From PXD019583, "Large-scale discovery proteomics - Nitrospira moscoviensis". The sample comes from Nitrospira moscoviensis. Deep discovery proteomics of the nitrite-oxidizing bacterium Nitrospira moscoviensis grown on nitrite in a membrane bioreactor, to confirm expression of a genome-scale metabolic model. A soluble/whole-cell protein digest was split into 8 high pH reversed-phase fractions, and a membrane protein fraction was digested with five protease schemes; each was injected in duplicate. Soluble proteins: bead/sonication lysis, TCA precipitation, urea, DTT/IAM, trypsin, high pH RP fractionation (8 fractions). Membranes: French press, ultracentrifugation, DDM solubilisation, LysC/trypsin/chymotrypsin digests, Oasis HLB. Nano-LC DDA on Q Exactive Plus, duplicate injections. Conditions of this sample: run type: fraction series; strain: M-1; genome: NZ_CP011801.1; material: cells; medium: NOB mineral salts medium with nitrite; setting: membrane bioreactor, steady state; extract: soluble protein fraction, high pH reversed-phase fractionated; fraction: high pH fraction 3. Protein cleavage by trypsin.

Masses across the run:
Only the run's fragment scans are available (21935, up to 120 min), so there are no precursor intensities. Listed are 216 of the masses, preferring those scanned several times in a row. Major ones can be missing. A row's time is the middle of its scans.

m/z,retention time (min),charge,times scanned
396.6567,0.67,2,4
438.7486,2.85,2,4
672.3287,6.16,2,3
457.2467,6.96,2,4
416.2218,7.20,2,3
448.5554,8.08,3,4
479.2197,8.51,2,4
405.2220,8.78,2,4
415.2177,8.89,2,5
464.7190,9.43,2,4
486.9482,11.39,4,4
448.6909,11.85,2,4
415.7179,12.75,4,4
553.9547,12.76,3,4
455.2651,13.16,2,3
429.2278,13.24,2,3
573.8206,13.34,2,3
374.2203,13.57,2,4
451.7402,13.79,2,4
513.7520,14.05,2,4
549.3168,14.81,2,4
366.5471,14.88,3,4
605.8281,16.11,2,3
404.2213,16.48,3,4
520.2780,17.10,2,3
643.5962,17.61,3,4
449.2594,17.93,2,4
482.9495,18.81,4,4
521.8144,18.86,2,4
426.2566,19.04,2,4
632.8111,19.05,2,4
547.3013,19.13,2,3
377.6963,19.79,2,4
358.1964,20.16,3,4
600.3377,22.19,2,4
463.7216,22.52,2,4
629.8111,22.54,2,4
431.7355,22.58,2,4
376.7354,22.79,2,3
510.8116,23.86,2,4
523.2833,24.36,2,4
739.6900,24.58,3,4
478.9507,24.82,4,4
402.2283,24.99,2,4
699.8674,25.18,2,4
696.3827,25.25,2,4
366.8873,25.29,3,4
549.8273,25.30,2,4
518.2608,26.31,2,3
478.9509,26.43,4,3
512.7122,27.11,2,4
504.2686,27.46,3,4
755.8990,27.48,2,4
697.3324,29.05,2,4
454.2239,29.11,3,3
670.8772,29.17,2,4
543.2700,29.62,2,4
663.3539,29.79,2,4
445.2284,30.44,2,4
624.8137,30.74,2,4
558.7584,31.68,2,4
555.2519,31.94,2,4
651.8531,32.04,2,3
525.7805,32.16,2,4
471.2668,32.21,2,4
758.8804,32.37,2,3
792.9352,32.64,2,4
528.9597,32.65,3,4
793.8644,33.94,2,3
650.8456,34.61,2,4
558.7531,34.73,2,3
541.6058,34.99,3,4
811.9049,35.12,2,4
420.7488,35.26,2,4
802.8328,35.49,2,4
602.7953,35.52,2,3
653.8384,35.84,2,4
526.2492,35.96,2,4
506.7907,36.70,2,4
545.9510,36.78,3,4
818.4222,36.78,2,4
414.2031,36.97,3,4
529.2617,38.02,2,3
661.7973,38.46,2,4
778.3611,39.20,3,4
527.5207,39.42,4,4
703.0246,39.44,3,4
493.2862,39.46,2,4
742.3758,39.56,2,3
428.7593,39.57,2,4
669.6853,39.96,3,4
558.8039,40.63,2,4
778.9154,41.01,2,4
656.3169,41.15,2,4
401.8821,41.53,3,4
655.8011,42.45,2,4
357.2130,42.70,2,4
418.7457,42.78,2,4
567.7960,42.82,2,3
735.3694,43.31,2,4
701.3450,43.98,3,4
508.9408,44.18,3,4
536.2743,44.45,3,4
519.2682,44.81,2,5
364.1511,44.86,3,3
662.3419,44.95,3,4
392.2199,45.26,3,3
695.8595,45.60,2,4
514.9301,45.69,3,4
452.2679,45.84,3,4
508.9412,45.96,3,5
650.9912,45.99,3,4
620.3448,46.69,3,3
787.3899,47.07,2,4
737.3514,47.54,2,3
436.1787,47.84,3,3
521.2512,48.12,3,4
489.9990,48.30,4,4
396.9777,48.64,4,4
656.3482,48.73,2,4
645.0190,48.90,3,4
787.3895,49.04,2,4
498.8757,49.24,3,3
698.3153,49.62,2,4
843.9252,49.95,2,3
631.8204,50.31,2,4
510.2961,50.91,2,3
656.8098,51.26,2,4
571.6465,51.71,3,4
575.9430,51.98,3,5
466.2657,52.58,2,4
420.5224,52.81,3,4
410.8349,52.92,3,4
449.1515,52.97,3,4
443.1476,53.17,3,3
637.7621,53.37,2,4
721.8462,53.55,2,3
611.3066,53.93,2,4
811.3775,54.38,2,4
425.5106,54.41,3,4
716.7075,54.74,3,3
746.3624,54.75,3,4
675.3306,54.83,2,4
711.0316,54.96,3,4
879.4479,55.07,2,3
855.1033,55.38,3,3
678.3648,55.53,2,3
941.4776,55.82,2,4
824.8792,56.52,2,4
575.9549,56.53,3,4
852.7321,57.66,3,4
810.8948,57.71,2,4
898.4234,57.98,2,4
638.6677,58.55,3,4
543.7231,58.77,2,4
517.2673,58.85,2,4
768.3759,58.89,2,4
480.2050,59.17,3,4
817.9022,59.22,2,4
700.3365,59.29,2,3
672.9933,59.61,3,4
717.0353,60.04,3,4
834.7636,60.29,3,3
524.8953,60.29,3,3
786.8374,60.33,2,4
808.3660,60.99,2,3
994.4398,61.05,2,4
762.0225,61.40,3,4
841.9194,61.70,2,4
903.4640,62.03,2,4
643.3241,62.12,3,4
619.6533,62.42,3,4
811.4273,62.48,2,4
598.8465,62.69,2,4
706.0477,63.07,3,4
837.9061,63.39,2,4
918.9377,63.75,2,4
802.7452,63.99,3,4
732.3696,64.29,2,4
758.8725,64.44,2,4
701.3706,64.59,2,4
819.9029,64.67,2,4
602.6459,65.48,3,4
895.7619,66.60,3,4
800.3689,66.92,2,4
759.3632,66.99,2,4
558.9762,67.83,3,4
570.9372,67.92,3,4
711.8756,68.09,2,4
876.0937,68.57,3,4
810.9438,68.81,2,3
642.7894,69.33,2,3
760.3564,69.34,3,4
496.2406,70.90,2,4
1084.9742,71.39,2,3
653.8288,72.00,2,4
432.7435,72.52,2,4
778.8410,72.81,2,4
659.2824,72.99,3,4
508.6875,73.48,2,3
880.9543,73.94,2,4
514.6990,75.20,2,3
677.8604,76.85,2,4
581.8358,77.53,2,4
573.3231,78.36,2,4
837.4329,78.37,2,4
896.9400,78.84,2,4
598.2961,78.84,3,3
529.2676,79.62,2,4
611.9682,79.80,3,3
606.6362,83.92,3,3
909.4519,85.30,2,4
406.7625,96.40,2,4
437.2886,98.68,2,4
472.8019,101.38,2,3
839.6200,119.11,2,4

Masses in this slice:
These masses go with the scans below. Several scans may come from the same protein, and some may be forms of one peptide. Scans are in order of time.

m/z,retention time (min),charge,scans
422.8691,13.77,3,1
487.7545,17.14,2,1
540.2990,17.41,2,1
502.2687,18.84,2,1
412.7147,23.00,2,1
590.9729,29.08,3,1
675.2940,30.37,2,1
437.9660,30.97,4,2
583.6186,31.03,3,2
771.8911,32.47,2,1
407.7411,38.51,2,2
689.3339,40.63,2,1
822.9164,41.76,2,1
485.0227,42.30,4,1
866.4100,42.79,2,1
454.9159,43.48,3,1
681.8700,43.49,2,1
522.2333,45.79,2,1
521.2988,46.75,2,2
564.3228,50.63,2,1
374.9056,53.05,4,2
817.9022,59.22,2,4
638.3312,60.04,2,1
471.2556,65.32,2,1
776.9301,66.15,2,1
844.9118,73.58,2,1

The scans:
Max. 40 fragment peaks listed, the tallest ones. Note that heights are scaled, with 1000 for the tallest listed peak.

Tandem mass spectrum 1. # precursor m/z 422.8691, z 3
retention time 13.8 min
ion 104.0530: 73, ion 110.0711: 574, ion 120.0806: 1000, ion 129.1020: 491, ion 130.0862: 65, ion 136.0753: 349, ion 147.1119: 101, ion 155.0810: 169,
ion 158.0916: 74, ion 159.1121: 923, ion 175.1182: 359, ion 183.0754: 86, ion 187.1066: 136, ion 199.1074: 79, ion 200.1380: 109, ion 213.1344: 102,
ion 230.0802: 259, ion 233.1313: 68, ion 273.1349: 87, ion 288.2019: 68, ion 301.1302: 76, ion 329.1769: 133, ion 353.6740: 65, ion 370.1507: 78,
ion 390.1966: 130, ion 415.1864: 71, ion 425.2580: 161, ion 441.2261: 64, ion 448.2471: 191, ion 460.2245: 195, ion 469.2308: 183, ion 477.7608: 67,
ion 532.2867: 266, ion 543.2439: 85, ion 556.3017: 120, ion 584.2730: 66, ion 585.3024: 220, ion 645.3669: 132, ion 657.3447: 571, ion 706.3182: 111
Marked peaks:
* 110.0711 = imm. H
* 120.0806 = imm. F
* 155.0810 = a2
* 158.0916 = y1-NH3
* 175.1182 = y1
* 183.0754 = b2
* 390.1966 = y7++
* 448.2471 = y4
* 460.2245 = y9-H2O++
* 469.2308 = y9++
* 585.3024 = y5
Proposed sequence: [Gln->pyro-Glu]-QAFGTGHHATTR
How sure: confident, 99%

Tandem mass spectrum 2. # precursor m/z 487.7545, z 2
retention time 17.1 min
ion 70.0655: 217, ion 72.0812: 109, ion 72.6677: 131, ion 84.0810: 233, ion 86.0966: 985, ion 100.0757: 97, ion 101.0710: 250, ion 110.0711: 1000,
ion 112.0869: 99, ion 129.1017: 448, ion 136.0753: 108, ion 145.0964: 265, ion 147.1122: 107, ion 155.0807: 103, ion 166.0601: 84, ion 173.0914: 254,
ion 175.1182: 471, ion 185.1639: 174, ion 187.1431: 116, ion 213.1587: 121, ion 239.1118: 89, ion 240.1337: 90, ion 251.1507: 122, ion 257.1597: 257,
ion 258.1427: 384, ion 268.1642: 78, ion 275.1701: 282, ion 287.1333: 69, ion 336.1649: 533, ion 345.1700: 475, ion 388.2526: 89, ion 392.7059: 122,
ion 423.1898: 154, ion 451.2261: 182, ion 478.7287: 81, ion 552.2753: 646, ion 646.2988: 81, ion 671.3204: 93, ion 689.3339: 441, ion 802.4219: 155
Marked peaks:
* 86.0966 = imm. L/I
* 110.0711 = imm. H
* 112.0869 = imm. R-NH3
* 145.0964 = a2
* 155.0807 = b2-H2O
* 173.0914 = b2
* 175.1182 = y1
* 239.1118 = int HT
* 251.1507 = int LH
* 268.1642 = b3-H2O
* 287.1333 = y2-NH3
* 336.1649 = y5-H2O++
* 345.1700 = y5++
* 392.7059 = y6-H2O++
* 451.2261 = y3
* 552.2753 = y4
* 671.3204 = y5-H2O
* 689.3339 = y5
* 802.4219 = y6
Proposed sequence: ATLHTFER
How sure: confident, 99%

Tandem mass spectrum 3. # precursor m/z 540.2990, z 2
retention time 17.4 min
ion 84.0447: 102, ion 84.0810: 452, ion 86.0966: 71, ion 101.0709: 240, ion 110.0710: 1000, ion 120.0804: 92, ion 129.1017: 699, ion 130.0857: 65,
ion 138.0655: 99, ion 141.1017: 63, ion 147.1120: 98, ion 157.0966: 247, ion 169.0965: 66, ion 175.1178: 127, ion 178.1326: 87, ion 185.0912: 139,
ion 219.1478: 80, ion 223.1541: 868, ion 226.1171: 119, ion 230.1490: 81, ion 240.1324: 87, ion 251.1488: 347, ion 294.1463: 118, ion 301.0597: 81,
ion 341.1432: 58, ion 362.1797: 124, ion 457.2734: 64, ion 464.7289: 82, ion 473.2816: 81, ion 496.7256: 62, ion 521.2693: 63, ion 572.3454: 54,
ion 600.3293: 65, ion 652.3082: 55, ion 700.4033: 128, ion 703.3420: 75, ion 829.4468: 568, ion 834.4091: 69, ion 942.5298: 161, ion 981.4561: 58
Marked peaks:
* 84.0447 = imm. E-H2O
* 86.0966 = imm. L/I
* 101.0709 = imm. Q
* 110.0710 = imm. H
* 175.1178 = y1
* 223.1541 = a2
* 251.1488 = b2
* 362.1797 = b3-H2O
* 473.2816 = y5
* 572.3454 = y6
* 700.4033 = y7
* 829.4468 = y8
* 942.5298 = y9
Proposed sequence: HIEQVVAAGR
How sure: confident, 99%

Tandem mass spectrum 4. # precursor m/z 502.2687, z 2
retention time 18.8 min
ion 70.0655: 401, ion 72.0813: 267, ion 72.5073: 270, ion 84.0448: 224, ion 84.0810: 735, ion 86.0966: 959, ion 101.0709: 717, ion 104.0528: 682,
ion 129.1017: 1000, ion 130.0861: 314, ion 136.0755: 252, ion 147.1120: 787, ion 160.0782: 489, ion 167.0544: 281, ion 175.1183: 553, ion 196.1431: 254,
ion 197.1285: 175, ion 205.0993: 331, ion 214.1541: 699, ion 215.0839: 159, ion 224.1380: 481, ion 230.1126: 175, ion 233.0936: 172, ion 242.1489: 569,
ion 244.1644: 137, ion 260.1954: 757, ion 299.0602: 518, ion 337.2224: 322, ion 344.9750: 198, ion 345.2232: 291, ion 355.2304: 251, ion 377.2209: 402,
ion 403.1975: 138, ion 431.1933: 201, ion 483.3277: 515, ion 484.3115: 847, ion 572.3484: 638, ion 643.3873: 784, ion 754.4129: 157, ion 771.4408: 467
Marked peaks:
* 72.0813 = imm. V
* 84.0448 = imm. Q-NH3
* 101.0709 = imm. Q
* 104.0528 = imm. M
* 175.1183 = y1
* 205.0993 = a2
* 215.0839 = b2-H2O
* 233.0936 = b2
* 345.2232 = y3
* 572.3484 = y6
* 643.3873 = y7
* 754.4129 = y8-NH3
* 771.4408 = y8
Proposed sequence: MTQAAGVAVR
How sure: confident, 99%

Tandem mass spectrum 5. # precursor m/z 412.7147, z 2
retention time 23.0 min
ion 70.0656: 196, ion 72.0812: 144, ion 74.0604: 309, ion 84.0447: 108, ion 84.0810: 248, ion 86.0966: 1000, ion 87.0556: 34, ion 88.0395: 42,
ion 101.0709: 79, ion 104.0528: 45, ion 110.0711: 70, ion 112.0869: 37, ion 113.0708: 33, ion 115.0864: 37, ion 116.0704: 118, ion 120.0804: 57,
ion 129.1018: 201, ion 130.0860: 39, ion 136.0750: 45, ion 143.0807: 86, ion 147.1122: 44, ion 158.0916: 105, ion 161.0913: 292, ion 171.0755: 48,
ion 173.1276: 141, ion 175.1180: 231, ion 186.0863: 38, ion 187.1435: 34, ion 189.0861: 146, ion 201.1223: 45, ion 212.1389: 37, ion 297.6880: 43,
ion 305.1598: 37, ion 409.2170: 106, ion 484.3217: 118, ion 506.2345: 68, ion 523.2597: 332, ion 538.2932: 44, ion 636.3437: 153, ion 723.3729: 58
Marked peaks:
* 74.0604 = a1
* 86.0966 = imm. L/I
* 87.0556 = imm. N
* 112.0869 = imm. R-NH3
* 120.0804 = imm. F
* 158.0916 = y1-NH3
* 161.0913 = a2
* 171.0755 = b2-H2O
* 173.1276 = int SI-CO
* 175.1180 = y1
* 189.0861 = b2
* 201.1223 = int SI
* 305.1598 = y2-NH3
* 409.2170 = y3
* 506.2345 = y4-NH3
* 523.2597 = y4
* 636.3437 = y5
* 723.3729 = y6
Proposed sequence: TSINSFR
How sure: confident, 99%

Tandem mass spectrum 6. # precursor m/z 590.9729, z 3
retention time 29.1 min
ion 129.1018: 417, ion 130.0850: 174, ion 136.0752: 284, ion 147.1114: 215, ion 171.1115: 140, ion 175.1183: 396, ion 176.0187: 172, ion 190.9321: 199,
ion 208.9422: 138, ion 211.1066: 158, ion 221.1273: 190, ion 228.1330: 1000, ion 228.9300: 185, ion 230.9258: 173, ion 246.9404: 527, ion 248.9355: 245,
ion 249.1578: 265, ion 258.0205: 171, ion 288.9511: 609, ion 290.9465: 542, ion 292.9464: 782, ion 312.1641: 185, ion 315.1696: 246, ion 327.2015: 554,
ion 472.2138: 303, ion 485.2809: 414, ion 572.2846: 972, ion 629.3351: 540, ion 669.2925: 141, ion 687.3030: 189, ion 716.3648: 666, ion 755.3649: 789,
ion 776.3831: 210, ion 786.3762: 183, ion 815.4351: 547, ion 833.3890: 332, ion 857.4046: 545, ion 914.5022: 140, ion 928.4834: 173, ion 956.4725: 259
Marked peaks:
* 175.1183 = y1
* 315.1696 = y6++
* 472.2138 = b4
* 629.3351 = y6
* 669.2925 = b7-H2O
* 687.3030 = b7
* 716.3648 = y7
* 786.3762 = b8
* 815.4351 = y8
* 857.4046 = b9
* 914.5022 = y9
* 928.4834 = a10
* 956.4725 = b10
Proposed sequence: AREN[Deamidated]GGTVAVVSPNAATR
How sure: fairly confident, 85%
Other contenders: other (doubtful, 15%)

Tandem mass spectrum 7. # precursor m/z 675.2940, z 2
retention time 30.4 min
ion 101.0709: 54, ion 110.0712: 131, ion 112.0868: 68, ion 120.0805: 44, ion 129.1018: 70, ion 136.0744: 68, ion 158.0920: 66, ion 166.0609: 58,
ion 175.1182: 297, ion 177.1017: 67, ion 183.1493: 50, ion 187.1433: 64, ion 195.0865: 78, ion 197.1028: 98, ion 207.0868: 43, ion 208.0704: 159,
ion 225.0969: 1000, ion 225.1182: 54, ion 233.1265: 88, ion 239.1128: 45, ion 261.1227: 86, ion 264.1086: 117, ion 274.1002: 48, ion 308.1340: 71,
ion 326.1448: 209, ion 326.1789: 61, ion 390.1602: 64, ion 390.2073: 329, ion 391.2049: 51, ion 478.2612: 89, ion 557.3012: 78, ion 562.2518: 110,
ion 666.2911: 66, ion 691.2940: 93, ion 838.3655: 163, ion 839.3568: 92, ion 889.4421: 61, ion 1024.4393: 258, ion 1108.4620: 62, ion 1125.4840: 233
Marked peaks:
* 110.0712 = imm. H
* 112.0868 = imm. R-NH3
* 120.0805 = imm. F
* 158.0920 = y1-NH3
* 175.1182 = y1
* 197.1028 = a2
* 207.0868 = b2-H2O
* 225.0969 = b2
* 239.1128 = int HT
* 308.1340 = b3-H2O
* 326.1448 = b3
* 390.2073 = y4
* 562.2518 = y6
* 666.2911 = p-H2O++
* 691.2940 = y7
* 838.3655 = y8
* 1024.4393 = y9
* 1108.4620 = y10-NH3
* 1125.4840 = y10
Proposed sequence: SHTWFEGDGSAR
How sure: confident, 99%

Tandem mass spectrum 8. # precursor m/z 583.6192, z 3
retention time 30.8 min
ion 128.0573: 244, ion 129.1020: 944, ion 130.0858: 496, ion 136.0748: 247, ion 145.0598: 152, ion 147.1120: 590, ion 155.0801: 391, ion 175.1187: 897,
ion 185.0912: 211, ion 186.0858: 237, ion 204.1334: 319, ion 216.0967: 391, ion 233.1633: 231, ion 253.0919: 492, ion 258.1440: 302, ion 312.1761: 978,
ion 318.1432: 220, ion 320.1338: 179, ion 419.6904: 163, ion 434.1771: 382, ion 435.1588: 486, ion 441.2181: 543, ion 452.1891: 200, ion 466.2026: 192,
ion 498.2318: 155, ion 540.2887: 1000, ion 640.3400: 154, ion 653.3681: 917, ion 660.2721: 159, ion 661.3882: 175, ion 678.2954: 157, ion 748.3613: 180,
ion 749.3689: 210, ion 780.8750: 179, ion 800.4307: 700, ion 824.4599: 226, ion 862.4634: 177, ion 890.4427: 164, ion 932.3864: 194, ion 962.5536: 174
Marked peaks:
* 145.0598 = int GS
* 175.1187 = y1
* 186.0858 = int GQ
* 216.0967 = int AGS
* 253.0919 = int HD
* 312.1761 = y2
* 320.1338 = b3-NH3
* 434.1771 = b4-H2O
* 435.1588 = b4-NH3
* 441.2181 = y3
* 452.1891 = b4
* 466.2026 = b10-H2O++
* 498.2318 = int PAGSGQ
* 540.2887 = y4
* 640.3400 = y12-H2O++
* 653.3681 = y5
* 660.2721 = b7-NH3
* 800.4307 = y6
* 932.3864 = b10-NH3
Proposed sequence: QAHDPAGSGQFLVEHR
How sure: fairly confident, 90%

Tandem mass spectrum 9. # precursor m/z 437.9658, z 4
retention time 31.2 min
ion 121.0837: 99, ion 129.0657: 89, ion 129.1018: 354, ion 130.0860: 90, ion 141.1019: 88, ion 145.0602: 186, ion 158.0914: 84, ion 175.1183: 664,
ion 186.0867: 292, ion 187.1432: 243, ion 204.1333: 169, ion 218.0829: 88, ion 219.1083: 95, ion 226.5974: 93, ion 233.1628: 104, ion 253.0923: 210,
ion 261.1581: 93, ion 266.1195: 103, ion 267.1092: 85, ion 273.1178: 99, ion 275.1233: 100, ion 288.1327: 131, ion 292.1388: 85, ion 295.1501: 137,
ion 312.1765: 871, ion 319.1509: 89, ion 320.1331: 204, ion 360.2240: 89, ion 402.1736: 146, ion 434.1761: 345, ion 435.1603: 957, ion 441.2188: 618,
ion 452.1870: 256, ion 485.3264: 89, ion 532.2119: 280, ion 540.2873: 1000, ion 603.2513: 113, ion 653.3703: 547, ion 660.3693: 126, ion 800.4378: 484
The same neutral mass as scan 8, at another charge and at about the same time. Recurring here: scan 8's b4, y1, y2, y3, y4, y5 and y6.
Marked peaks:
* 129.0657 = int AG
* 145.0602 = int GS
* 158.0914 = y1-NH3
* 175.1183 = y1
* 186.0867 = int GQ
* 218.0829 = b4-NH3++
* 226.5974 = b4++
* 233.1628 = int FL-CO
* 253.0923 = int HD
* 261.1581 = int FL
* 266.1195 = b5-H2O++
* 267.1092 = int EH
* 273.1178 = int SGQ
* 275.1233 = b5++
* 295.1501 = y2-NH3
* 312.1765 = y2
* 319.1509 = b3-H2O
* 320.1331 = b3-NH3
* 360.2240 = int FLV
* 402.1736 = b9-H2O++
* 434.1761 = b4-H2O
* 435.1603 = b4-NH3
* 441.2188 = y3
* 452.1870 = b4
* 532.2119 = b5-NH3
* 540.2873 = y4
* 603.2513 = b6-NH3
* 653.3703 = y5
* 800.4378 = y6
Proposed sequence: QAHDPAGSGQFLVEHR
How sure: confident, 99%

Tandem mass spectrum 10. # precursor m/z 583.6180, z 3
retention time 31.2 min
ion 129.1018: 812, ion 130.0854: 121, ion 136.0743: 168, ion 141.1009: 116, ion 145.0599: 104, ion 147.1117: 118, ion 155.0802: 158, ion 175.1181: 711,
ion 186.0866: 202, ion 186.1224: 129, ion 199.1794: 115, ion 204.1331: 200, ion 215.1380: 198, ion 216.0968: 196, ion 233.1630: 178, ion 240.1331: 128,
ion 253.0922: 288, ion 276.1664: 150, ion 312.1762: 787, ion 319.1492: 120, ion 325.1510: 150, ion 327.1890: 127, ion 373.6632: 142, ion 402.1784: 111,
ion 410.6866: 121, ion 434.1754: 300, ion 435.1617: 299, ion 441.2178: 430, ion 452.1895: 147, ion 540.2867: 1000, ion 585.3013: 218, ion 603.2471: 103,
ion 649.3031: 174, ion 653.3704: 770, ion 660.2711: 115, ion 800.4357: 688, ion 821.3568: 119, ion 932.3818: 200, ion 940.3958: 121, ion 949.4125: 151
The same neutral mass as scan 9, at another charge and at about the same time. The peaks in common include that scan's b4, y1, y2, y3, y4, y5 and y6.
Marked peaks:
* 145.0599 = int GS
* 175.1181 = y1
* 186.0866 = int GQ
* 216.0968 = int AGS
* 253.0922 = int HD
* 312.1762 = y2
* 319.1492 = b3-H2O
* 327.1890 = y5++
* 373.6632 = b8-H2O++
* 402.1784 = b9-H2O++
* 434.1754 = b4-H2O
* 435.1617 = b4-NH3
* 441.2178 = y3
* 452.1895 = b4
* 540.2867 = y4
* 603.2471 = b6-NH3
* 653.3704 = y5
* 660.2711 = b7-NH3
* 800.4357 = y6
* 821.3568 = b9
* 932.3818 = b10-NH3
* 949.4125 = b10
Proposed sequence: QAHDPAGSGQFLVEHR
How sure: confident, 99%

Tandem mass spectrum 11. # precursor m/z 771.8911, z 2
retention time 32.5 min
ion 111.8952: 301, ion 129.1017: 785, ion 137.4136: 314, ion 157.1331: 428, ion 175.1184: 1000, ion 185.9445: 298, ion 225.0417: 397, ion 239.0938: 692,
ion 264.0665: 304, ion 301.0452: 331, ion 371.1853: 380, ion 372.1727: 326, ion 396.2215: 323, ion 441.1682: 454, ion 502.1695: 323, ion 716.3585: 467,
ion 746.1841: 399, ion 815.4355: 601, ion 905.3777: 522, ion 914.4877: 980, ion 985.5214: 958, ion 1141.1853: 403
Compared with scan 6, this peptide measures about 228.13 Da lighter. Shared peaks include scan 6's y1, y7, y8 and y9.
Marked peaks:
* 175.1184 = y1
* 441.1682 = b5-H2O
* 716.3585 = y7
* 815.4355 = y8
* 914.4877 = y9
Proposed sequence: ENGGTVAVVSPNAATR
How sure: leaning, 65%
Other contenders: other (doubtful, 35%)

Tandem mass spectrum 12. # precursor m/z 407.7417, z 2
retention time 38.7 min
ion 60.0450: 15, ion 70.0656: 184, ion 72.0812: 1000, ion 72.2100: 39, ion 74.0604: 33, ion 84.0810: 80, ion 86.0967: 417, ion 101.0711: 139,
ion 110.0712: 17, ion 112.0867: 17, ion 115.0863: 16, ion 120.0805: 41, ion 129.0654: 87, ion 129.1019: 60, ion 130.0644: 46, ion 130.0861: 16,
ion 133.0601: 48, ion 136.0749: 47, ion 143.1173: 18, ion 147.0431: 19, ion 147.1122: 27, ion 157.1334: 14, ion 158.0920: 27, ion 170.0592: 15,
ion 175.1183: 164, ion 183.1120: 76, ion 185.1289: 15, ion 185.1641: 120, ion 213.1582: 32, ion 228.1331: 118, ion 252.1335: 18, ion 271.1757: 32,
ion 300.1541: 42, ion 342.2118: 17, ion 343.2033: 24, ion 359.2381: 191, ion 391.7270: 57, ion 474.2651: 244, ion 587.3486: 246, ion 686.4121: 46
Marked peaks:
* 72.0812 = imm. V
* 86.0967 = imm. L/I
* 101.0711 = a2
* 112.0867 = imm. R-NH3
* 129.0654 = b2
* 157.1334 = int AL-CO
* 158.0920 = y1-NH3
* 175.1183 = y1
* 185.1289 = int AL
* 185.1641 = int VL-CO
* 213.1582 = int VL
* 228.1331 = b3
* 271.1757 = y2-NH3
* 300.1541 = int LDA
* 342.2118 = y3-NH3
* 359.2381 = y3
* 474.2651 = y4
* 587.3486 = y5
* 686.4121 = y6
Proposed sequence: GAVLDALR
How sure: confident, 99%

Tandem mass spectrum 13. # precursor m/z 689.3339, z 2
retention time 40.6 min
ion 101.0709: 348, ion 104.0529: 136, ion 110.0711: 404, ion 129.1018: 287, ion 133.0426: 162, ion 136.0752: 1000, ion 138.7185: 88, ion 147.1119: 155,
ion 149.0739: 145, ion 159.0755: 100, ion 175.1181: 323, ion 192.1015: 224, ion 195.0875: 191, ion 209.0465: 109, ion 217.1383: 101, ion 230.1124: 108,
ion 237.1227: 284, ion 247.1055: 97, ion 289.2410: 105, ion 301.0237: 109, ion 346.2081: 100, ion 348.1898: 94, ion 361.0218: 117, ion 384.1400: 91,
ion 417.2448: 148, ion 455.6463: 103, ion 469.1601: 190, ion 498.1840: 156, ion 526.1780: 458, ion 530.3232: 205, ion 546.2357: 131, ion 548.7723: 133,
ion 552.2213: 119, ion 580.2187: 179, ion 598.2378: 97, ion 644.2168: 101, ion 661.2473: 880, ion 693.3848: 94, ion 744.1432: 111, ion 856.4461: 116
Marked peaks:
* 101.0709 = imm. Q
* 129.1018 = y1-H2O
* 136.0752 = imm. Y
* 147.1119 = y1
* 237.1227 = a2
* 247.1055 = b2-H2O
* 346.2081 = y3
* 348.1898 = int YLA
* 417.2448 = y4
* 530.3232 = y5
* 548.7723 = y9-NH3++
* 693.3848 = y6
* 856.4461 = y7
Proposed sequence: YTQEYYLAAQK
How sure: confident, 99%

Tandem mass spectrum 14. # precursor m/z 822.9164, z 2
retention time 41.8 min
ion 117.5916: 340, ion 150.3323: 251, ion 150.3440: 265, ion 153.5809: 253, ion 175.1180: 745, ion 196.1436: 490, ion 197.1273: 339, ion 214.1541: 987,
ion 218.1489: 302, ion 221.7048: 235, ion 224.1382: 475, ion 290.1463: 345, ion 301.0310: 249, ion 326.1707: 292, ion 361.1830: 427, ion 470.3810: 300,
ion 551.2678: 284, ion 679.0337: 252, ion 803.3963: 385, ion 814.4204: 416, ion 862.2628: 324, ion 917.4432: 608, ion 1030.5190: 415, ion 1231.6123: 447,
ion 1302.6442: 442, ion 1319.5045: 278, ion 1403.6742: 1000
Marked peaks:
* 175.1180 = y1
* 214.1541 = a2
* 224.1382 = b2-H2O
* 290.1463 = y2
* 326.1707 = b3-NH3
* 361.1830 = y3
* 803.3963 = y7
* 814.4204 = p-NH3++
* 917.4432 = y8
* 1030.5190 = y9
* 1231.6123 = y11
* 1302.6442 = y12
* 1403.6742 = y13
Proposed sequence: QITANSLNSNQIADR
How sure: confident, 99%

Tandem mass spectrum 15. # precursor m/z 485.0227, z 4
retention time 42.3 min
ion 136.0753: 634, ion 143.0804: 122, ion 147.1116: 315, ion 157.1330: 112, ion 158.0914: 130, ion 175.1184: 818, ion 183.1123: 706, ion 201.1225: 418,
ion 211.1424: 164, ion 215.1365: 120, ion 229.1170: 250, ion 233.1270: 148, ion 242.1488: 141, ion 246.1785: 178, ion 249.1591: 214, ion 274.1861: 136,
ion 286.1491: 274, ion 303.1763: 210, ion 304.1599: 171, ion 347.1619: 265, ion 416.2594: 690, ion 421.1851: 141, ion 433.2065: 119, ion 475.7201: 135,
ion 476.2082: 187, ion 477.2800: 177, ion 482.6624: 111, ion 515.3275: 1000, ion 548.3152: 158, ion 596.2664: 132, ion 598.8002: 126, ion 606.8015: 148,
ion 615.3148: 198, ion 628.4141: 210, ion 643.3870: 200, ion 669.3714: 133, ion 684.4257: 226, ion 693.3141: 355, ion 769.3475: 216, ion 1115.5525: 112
Marked peaks:
* 158.0914 = y1-NH3
* 175.1184 = y1
* 201.1225 = a2
* 229.1170 = b2
* 242.1488 = int LQ
* 286.1491 = y2-NH3
* 303.1763 = y2
* 416.2594 = y3
* 515.3275 = y4
* 598.8002 = b10++
* 628.4141 = y5
* 769.3475 = int PEREQE
Proposed sequence: VEKAPEREQELLVLQR
How sure: fairly confident, 90%

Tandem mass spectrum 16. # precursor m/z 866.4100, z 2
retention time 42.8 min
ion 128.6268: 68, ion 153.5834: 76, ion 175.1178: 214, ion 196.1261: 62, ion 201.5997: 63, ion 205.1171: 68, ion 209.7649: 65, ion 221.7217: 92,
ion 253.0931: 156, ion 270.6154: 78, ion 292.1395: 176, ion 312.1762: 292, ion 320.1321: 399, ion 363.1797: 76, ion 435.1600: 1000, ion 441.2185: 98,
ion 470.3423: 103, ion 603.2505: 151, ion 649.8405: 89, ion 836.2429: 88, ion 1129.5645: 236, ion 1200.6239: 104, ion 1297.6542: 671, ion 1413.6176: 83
Relative to scan 10, this peptide measures about 17.03 Da lighter. The peaks in common include scan 10's y1, y2 and y3. Shifted by that mass: scan 10's b4 to 435.1600.
Marked peaks:
* 175.1178 = y1
* 253.0931 = int HD
* 292.1395 = a3
* 312.1762 = y2
* 320.1321 = b3
* 435.1600 = b4
* 441.2185 = y3
* 603.2505 = b6
* 1129.5645 = y10
* 1200.6239 = y11
* 1297.6542 = y12
Proposed sequence: [Gln->pyro-Glu]-QAHDPAGSGQFLVEHR
How sure: fairly confident, 90%

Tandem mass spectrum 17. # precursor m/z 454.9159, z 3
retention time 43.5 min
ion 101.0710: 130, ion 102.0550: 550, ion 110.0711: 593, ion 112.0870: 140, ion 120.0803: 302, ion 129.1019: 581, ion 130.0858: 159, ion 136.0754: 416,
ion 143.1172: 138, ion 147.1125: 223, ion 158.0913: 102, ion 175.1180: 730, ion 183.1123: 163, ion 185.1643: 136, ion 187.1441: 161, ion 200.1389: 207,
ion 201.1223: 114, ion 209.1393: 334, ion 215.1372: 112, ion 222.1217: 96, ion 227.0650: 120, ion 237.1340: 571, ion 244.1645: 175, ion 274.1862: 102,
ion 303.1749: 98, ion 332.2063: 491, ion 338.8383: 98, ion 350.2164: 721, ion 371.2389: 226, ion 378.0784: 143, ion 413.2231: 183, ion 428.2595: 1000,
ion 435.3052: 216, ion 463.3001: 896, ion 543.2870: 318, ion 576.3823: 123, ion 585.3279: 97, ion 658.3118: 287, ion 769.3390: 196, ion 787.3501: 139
Marked peaks:
* 102.0550 = imm. E
* 110.0711 = imm. H
* 112.0870 = imm. R-NH3
* 158.0913 = y1-NH3
* 175.1180 = y1
* 209.1393 = a2
* 237.1340 = b2
* 274.1862 = y2
* 332.2063 = b3-H2O
* 350.2164 = b3
* 371.2389 = y3
* 428.2595 = y4
* 435.3052 = a4
* 463.3001 = b4
* 543.2870 = y5
* 576.3823 = b5
* 658.3118 = y6
* 769.3390 = y7-H2O
* 787.3501 = y7
Proposed sequence: HVLIIEDDGPVR
How sure: confident, 99%

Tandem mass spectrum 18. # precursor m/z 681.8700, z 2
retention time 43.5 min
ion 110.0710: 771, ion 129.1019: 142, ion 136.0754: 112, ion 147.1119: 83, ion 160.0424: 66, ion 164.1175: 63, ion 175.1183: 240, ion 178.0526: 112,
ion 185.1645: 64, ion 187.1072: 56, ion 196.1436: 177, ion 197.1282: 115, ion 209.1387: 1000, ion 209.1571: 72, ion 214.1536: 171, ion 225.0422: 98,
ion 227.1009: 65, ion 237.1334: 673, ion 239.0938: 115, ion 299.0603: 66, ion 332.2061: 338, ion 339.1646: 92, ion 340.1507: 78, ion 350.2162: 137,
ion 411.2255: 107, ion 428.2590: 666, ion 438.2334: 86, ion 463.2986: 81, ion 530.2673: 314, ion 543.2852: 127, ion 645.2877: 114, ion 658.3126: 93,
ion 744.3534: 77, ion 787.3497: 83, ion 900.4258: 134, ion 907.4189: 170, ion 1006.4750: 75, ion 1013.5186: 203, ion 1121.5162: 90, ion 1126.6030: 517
The same neutral mass as scan 17, at another charge and at about the same time. Shared peaks include scan 17's b2, b3, b4, y1, y4, y5, y6 and y7.
Marked peaks:
* 110.0710 = imm. H
* 175.1183 = y1
* 197.1282 = int PV
* 209.1387 = a2
* 237.1334 = b2
* 332.2061 = b3-H2O
* 350.2162 = b3
* 428.2590 = y4
* 463.2986 = b4
* 543.2852 = y5
* 658.3126 = y6
* 787.3497 = y7
* 1013.5186 = y9
* 1126.6030 = y10
Proposed sequence: HVLIIEDDGPVR
How sure: confident, 99%

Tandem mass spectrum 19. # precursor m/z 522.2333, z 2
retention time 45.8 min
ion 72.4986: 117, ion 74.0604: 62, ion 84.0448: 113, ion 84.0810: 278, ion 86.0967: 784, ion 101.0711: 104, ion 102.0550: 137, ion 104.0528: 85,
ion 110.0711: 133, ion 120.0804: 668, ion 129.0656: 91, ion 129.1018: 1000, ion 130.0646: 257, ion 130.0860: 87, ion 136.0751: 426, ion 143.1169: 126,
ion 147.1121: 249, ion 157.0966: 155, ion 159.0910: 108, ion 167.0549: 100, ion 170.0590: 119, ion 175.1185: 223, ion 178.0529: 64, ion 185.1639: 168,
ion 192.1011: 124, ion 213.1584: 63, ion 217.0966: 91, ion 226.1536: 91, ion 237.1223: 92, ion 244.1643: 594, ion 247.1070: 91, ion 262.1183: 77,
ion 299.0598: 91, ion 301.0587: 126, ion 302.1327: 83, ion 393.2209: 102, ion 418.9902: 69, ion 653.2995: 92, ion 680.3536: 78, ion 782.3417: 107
Marked peaks:
* 84.0448 = imm. E-H2O
* 102.0550 = imm. E
* 104.0528 = imm. M
* 120.0804 = imm. F
* 175.1185 = y1
* 262.1183 = b2
* 393.2209 = y3
* 653.2995 = y5
* 782.3417 = y6
Proposed sequence: FNEMEFAR
How sure: confident, 98%

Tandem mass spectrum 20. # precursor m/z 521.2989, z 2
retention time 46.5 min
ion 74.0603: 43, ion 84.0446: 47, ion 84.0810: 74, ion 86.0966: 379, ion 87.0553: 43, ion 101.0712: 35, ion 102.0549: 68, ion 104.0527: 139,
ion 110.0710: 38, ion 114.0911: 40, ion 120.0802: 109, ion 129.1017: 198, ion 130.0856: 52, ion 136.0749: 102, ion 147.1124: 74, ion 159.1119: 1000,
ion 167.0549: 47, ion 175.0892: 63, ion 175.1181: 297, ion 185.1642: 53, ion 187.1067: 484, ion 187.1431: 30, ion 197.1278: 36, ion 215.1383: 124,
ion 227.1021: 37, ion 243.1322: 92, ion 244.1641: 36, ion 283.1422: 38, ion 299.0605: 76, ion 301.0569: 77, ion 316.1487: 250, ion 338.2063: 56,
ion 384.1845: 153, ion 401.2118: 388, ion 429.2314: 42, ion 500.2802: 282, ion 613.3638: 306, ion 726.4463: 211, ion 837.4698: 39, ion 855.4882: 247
Marked peaks:
* 84.0446 = imm. E-H2O
* 86.0966 = imm. L/I
* 102.0549 = imm. E
* 159.1119 = a2
* 175.1181 = y1
* 187.1067 = b2
* 197.1278 = int VP
* 215.1383 = int EL-CO
* 227.1021 = int PE
* 243.1322 = int EL
* 316.1487 = b3
* 384.1845 = y3-NH3
* 401.2118 = y3
* 429.2314 = b4
* 500.2802 = y4
* 613.3638 = y5
* 726.4463 = y6
* 855.4882 = y7
Proposed sequence: SVELLVPER
How sure: confident, 99%

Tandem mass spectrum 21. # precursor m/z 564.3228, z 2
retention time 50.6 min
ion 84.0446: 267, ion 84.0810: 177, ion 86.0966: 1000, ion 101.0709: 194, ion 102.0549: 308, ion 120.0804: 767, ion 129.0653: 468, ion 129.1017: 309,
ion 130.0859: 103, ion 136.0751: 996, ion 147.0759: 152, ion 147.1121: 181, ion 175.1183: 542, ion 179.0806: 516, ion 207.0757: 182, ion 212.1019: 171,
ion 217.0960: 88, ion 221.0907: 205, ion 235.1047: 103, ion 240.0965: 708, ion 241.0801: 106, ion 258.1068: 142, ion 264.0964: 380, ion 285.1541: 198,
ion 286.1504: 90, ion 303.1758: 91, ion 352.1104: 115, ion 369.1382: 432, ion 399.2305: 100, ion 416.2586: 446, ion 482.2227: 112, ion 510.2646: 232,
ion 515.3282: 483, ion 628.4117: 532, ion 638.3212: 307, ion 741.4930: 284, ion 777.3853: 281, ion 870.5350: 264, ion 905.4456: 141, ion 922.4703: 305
Against scan 15, the neutral mass is about 809.43 Da lighter. Recurring here: scan 15's y1, y2, y3, y4 and y5.
Marked peaks:
* 84.0446 = imm. E-H2O
* 86.0966 = imm. L/I
* 101.0709 = imm. Q
* 102.0549 = a1
* 175.1183 = y1
* 240.0965 = b2-H2O
* 241.0801 = b2-NH3
* 258.1068 = b2
* 286.1504 = y2-NH3
* 303.1758 = y2
* 369.1382 = b3-H2O
* 399.2305 = y3-NH3
* 416.2586 = y3
* 482.2227 = b4-H2O
* 515.3282 = y4
* 628.4117 = y5
* 741.4930 = y6
* 870.5350 = y7
Proposed sequence: EQELLVLQR
How sure: confident, 99%

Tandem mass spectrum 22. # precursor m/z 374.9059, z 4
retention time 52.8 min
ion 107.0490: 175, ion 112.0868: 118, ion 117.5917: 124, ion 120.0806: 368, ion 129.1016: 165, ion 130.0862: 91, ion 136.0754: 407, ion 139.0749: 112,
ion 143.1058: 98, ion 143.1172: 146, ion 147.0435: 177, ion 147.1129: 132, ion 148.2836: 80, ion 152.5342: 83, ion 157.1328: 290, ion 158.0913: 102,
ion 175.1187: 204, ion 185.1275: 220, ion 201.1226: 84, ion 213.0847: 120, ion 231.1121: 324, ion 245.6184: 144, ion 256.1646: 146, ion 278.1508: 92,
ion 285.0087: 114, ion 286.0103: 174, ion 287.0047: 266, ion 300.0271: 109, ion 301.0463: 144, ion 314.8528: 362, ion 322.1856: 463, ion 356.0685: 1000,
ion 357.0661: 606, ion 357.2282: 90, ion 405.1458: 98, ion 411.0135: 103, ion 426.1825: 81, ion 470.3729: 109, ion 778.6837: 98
Marked peaks: none
Proposed sequence: no peptide assigned

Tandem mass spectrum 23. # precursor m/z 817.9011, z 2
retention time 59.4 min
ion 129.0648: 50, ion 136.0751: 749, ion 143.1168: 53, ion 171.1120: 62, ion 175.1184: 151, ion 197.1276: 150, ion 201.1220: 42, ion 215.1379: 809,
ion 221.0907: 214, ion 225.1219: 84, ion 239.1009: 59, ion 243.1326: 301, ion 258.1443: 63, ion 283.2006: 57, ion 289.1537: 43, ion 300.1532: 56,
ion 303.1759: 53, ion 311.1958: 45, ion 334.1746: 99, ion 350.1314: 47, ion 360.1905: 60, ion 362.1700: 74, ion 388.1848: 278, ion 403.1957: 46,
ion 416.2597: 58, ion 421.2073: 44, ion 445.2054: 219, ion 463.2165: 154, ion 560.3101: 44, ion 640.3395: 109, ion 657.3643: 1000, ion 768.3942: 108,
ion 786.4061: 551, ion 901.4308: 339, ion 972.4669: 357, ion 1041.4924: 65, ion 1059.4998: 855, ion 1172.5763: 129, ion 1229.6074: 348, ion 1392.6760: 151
Marked peaks:
* 136.0751 = imm. Y
* 143.1168 = int GL-CO
* 171.1120 = int GL
* 175.1184 = y1
* 201.1220 = int LS
* 215.1379 = a2
* 221.0907 = int YG
* 225.1219 = b2-H2O
* 243.1326 = b2
* 258.1443 = int GLS
* 303.1759 = y2
* 334.1746 = int IYG
* 388.1848 = b3-H2O
* 416.2597 = y3
* 421.2073 = int YGLS
* 445.2054 = b4-H2O
* 463.2165 = b4
* 560.3101 = y5
* 640.3395 = y6-NH3
* 657.3643 = y6
* 768.3942 = y7-H2O
* 786.4061 = y7
* 901.4308 = y8
* 972.4669 = y9
* 1041.4924 = y10-H2O
* 1059.4998 = y10
* 1172.5763 = y11
* 1229.6074 = y12
* 1392.6760 = y13
Proposed sequence: EIYGLSADEPGSLQR
How sure: confident, 99%

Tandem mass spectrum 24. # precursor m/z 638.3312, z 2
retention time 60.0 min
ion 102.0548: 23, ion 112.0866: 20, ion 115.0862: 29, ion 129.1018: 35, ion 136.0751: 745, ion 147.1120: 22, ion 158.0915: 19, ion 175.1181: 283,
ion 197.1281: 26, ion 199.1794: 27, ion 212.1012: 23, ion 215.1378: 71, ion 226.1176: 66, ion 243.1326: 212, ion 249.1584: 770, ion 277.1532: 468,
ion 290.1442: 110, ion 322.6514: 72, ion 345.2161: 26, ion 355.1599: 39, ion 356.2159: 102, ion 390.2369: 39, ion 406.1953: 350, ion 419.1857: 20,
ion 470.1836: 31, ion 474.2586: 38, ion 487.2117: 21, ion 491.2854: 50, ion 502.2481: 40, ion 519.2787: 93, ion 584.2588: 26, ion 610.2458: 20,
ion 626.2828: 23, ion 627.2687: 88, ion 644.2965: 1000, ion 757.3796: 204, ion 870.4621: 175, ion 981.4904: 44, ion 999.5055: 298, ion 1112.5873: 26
Marked peaks:
* 102.0548 = imm. E
* 112.0866 = imm. R-NH3
* 136.0751 = imm. Y
* 158.0915 = y1-NH3
* 175.1181 = y1
* 215.1378 = int LE-CO
* 226.1176 = int PQ
* 243.1326 = int LE
* 249.1584 = a2
* 277.1532 = b2
* 290.1442 = y2
* 322.6514 = y5++
* 355.1599 = int PQE
* 356.2159 = int LEL
* 406.1953 = b3
* 419.1857 = y3
* 470.1836 = int PQED
* 491.2854 = a4
* 519.2787 = b4
* 626.2828 = y5-H2O
* 627.2687 = y5-NH3
* 644.2965 = y5
* 757.3796 = y6
* 870.4621 = y7
* 981.4904 = y8-H2O
* 999.5055 = y8
* 1112.5873 = y9
Proposed sequence: YLELIPQEDR
How sure: confident, 99%

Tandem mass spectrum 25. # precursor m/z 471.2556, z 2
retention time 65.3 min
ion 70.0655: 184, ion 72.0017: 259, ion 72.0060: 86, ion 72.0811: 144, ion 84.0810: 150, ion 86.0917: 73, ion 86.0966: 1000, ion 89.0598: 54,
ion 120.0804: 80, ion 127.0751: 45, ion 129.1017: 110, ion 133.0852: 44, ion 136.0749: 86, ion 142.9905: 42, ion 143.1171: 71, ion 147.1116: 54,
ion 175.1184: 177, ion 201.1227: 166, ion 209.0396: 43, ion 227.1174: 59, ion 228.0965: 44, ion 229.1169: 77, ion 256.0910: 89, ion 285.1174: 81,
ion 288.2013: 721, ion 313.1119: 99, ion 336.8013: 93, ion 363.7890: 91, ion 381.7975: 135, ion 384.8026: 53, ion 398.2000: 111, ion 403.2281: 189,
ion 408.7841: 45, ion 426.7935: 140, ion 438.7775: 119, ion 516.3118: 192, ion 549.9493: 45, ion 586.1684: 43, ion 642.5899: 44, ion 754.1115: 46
Marked peaks:
* 86.0966 = imm. L/I
* 175.1184 = y1
* 201.1227 = int LD-CO
* 228.0965 = a3
* 229.1169 = int LD
* 256.0910 = b3
* 285.1174 = a4
* 288.2013 = y2
* 313.1119 = b4
* 403.2281 = y3
* 516.3118 = y4
Proposed sequence: [Gln->pyro-Glu]-QSGGILDIR
How sure: confident, 99%

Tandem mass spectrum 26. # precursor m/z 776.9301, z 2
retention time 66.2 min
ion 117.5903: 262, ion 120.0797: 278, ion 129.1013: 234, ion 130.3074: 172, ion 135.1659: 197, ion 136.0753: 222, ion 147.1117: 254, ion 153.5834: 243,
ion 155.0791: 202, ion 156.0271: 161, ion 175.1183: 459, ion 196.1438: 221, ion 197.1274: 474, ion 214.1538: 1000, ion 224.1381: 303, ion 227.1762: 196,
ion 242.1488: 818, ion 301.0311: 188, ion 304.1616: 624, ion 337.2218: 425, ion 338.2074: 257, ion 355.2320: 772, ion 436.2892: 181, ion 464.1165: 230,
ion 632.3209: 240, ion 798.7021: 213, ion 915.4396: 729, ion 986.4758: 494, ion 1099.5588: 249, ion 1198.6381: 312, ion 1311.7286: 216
Marked peaks:
* 129.1013 = y1-H2O
* 147.1117 = y1
* 155.0791 = int GP
* 214.1538 = a2
* 224.1381 = b2-H2O
* 227.1762 = int LI
* 242.1488 = b2
* 337.2218 = b3-H2O
* 338.2074 = b3-NH3
* 355.2320 = b3
* 436.2892 = b4-H2O
* 632.3209 = y5
* 915.4396 = y8
* 986.4758 = y9
* 1099.5588 = y10
* 1198.6381 = y11
Proposed sequence: QLIVLAGPEEDQLK
How sure: confident, 99%

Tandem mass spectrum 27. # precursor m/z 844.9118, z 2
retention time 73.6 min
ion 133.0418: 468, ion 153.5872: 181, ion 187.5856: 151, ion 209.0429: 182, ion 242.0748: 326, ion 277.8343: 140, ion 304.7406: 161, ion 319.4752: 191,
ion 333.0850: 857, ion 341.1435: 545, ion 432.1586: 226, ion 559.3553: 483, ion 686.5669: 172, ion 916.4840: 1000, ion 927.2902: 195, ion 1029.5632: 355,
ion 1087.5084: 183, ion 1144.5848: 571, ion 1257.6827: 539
Marked peaks: none
Proposed sequence: unassigned

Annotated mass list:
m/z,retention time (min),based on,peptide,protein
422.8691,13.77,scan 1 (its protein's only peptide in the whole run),[Gln->pyro-Glu]-QAFGTGHHATTR,prmA (rests on one peptide)
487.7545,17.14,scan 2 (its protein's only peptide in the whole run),ATLHTFER,Putative Cell division protein DivIVA (A0A0K2G888) (rests on one peptide)
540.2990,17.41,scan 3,HIEQVVAAGR,histidine kinase (A0A0K2G6N9)
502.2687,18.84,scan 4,MTQAAGVAVR,asparagine synthase (glutamine-hydrolyzing) (A0A0K2GGN6)
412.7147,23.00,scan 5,TSINSFR,kdsA
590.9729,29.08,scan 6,AREN[Deamidated]GGTVAVVSPNAATR,non-specific protein-tyrosine kinase (A0A0K2GFR4)
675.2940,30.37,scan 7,SHTWFEGDGSAR,histidine kinase (A0A0K2G6N9)
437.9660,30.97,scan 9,QAHDPAGSGQFLVEHR,histidine kinase (A0A0K2G6N9)
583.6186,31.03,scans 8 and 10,QAHDPAGSGQFLVEHR,histidine kinase (A0A0K2G6N9)
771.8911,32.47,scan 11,ENGGTVAVVSPNAATR (uncertain),"non-specific protein-tyrosine kinase (A0A0K2GFR4), if the peptide is right"
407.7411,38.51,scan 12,GAVLDALR,histidine kinase (A0A0K2G6N9)
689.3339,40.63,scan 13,YTQEYYLAAQK,non-specific protein-tyrosine kinase (A0A0K2GFR4)
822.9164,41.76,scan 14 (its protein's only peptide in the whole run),QITANSLNSNQIADR,Putative membrane protein (A0A0K2GFV9) (rests on one peptide)
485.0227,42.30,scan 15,VEKAPEREQELLVLQR,non-specific protein-tyrosine kinase (A0A0K2GFR4)
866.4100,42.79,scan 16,[Gln->pyro-Glu]-QAHDPAGSGQFLVEHR,histidine kinase (A0A0K2G6N9)
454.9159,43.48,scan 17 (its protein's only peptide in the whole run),HVLIIEDDGPVR,Response regulatory domain-containing protein (A0A0K2GH57) (rests on one peptide)
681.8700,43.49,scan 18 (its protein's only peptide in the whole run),HVLIIEDDGPVR,Response regulatory domain-containing protein (A0A0K2GH57) (rests on one peptide)
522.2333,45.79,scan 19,FNEMEFAR,asparagine synthase (glutamine-hydrolyzing) (A0A0K2GGN6)
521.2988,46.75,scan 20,SVELLVPER,histidine kinase (A0A0K2G6N9)
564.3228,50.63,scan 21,EQELLVLQR,non-specific protein-tyrosine kinase (A0A0K2GFR4)
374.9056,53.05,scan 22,unassigned,-
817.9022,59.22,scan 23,EIYGLSADEPGSLQR,histidine kinase (A0A0K2G6N9)
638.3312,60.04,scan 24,YLELIPQEDR,histidine kinase (A0A0K2G6N9)
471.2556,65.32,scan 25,[Gln->pyro-Glu]-QSGGILDIR,histidine kinase (A0A0K2G6N9)
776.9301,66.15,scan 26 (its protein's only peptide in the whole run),QLIVLAGPEEDQLK,Bifunctional IPC transferase and DIPP synthase (A0A0K2G7U2) (rests on one peptide)
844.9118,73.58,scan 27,unassigned,-

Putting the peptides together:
- Scans 3, 7, 8, 9, 10, 12, 16, 20, 23, 24 and 25: 8 peptides of histidine kinase (NITMOv2_0173, A0A0K2G6N9). These scans cover residues 340-348, 455-503, 518-529, 598-607 and 688-696 of its 956 residues.
- Scans 4 and 19: 2 peptides of asparagine synthase (glutamine-hydrolyzing) (NITMOv2_3390, A0A0K2GGN6). These scans cover residues 287-294 and 492-501 of its 628 residues.
- Scans 6, 13, 15 and 21: 4 peptides of non-specific protein-tyrosine kinase (NITMOv2_3413, A0A0K2GFR4). These scans cover residues 262-279, 396-411 and 788-798 of its 802 residues. Scan 11 may belong here too.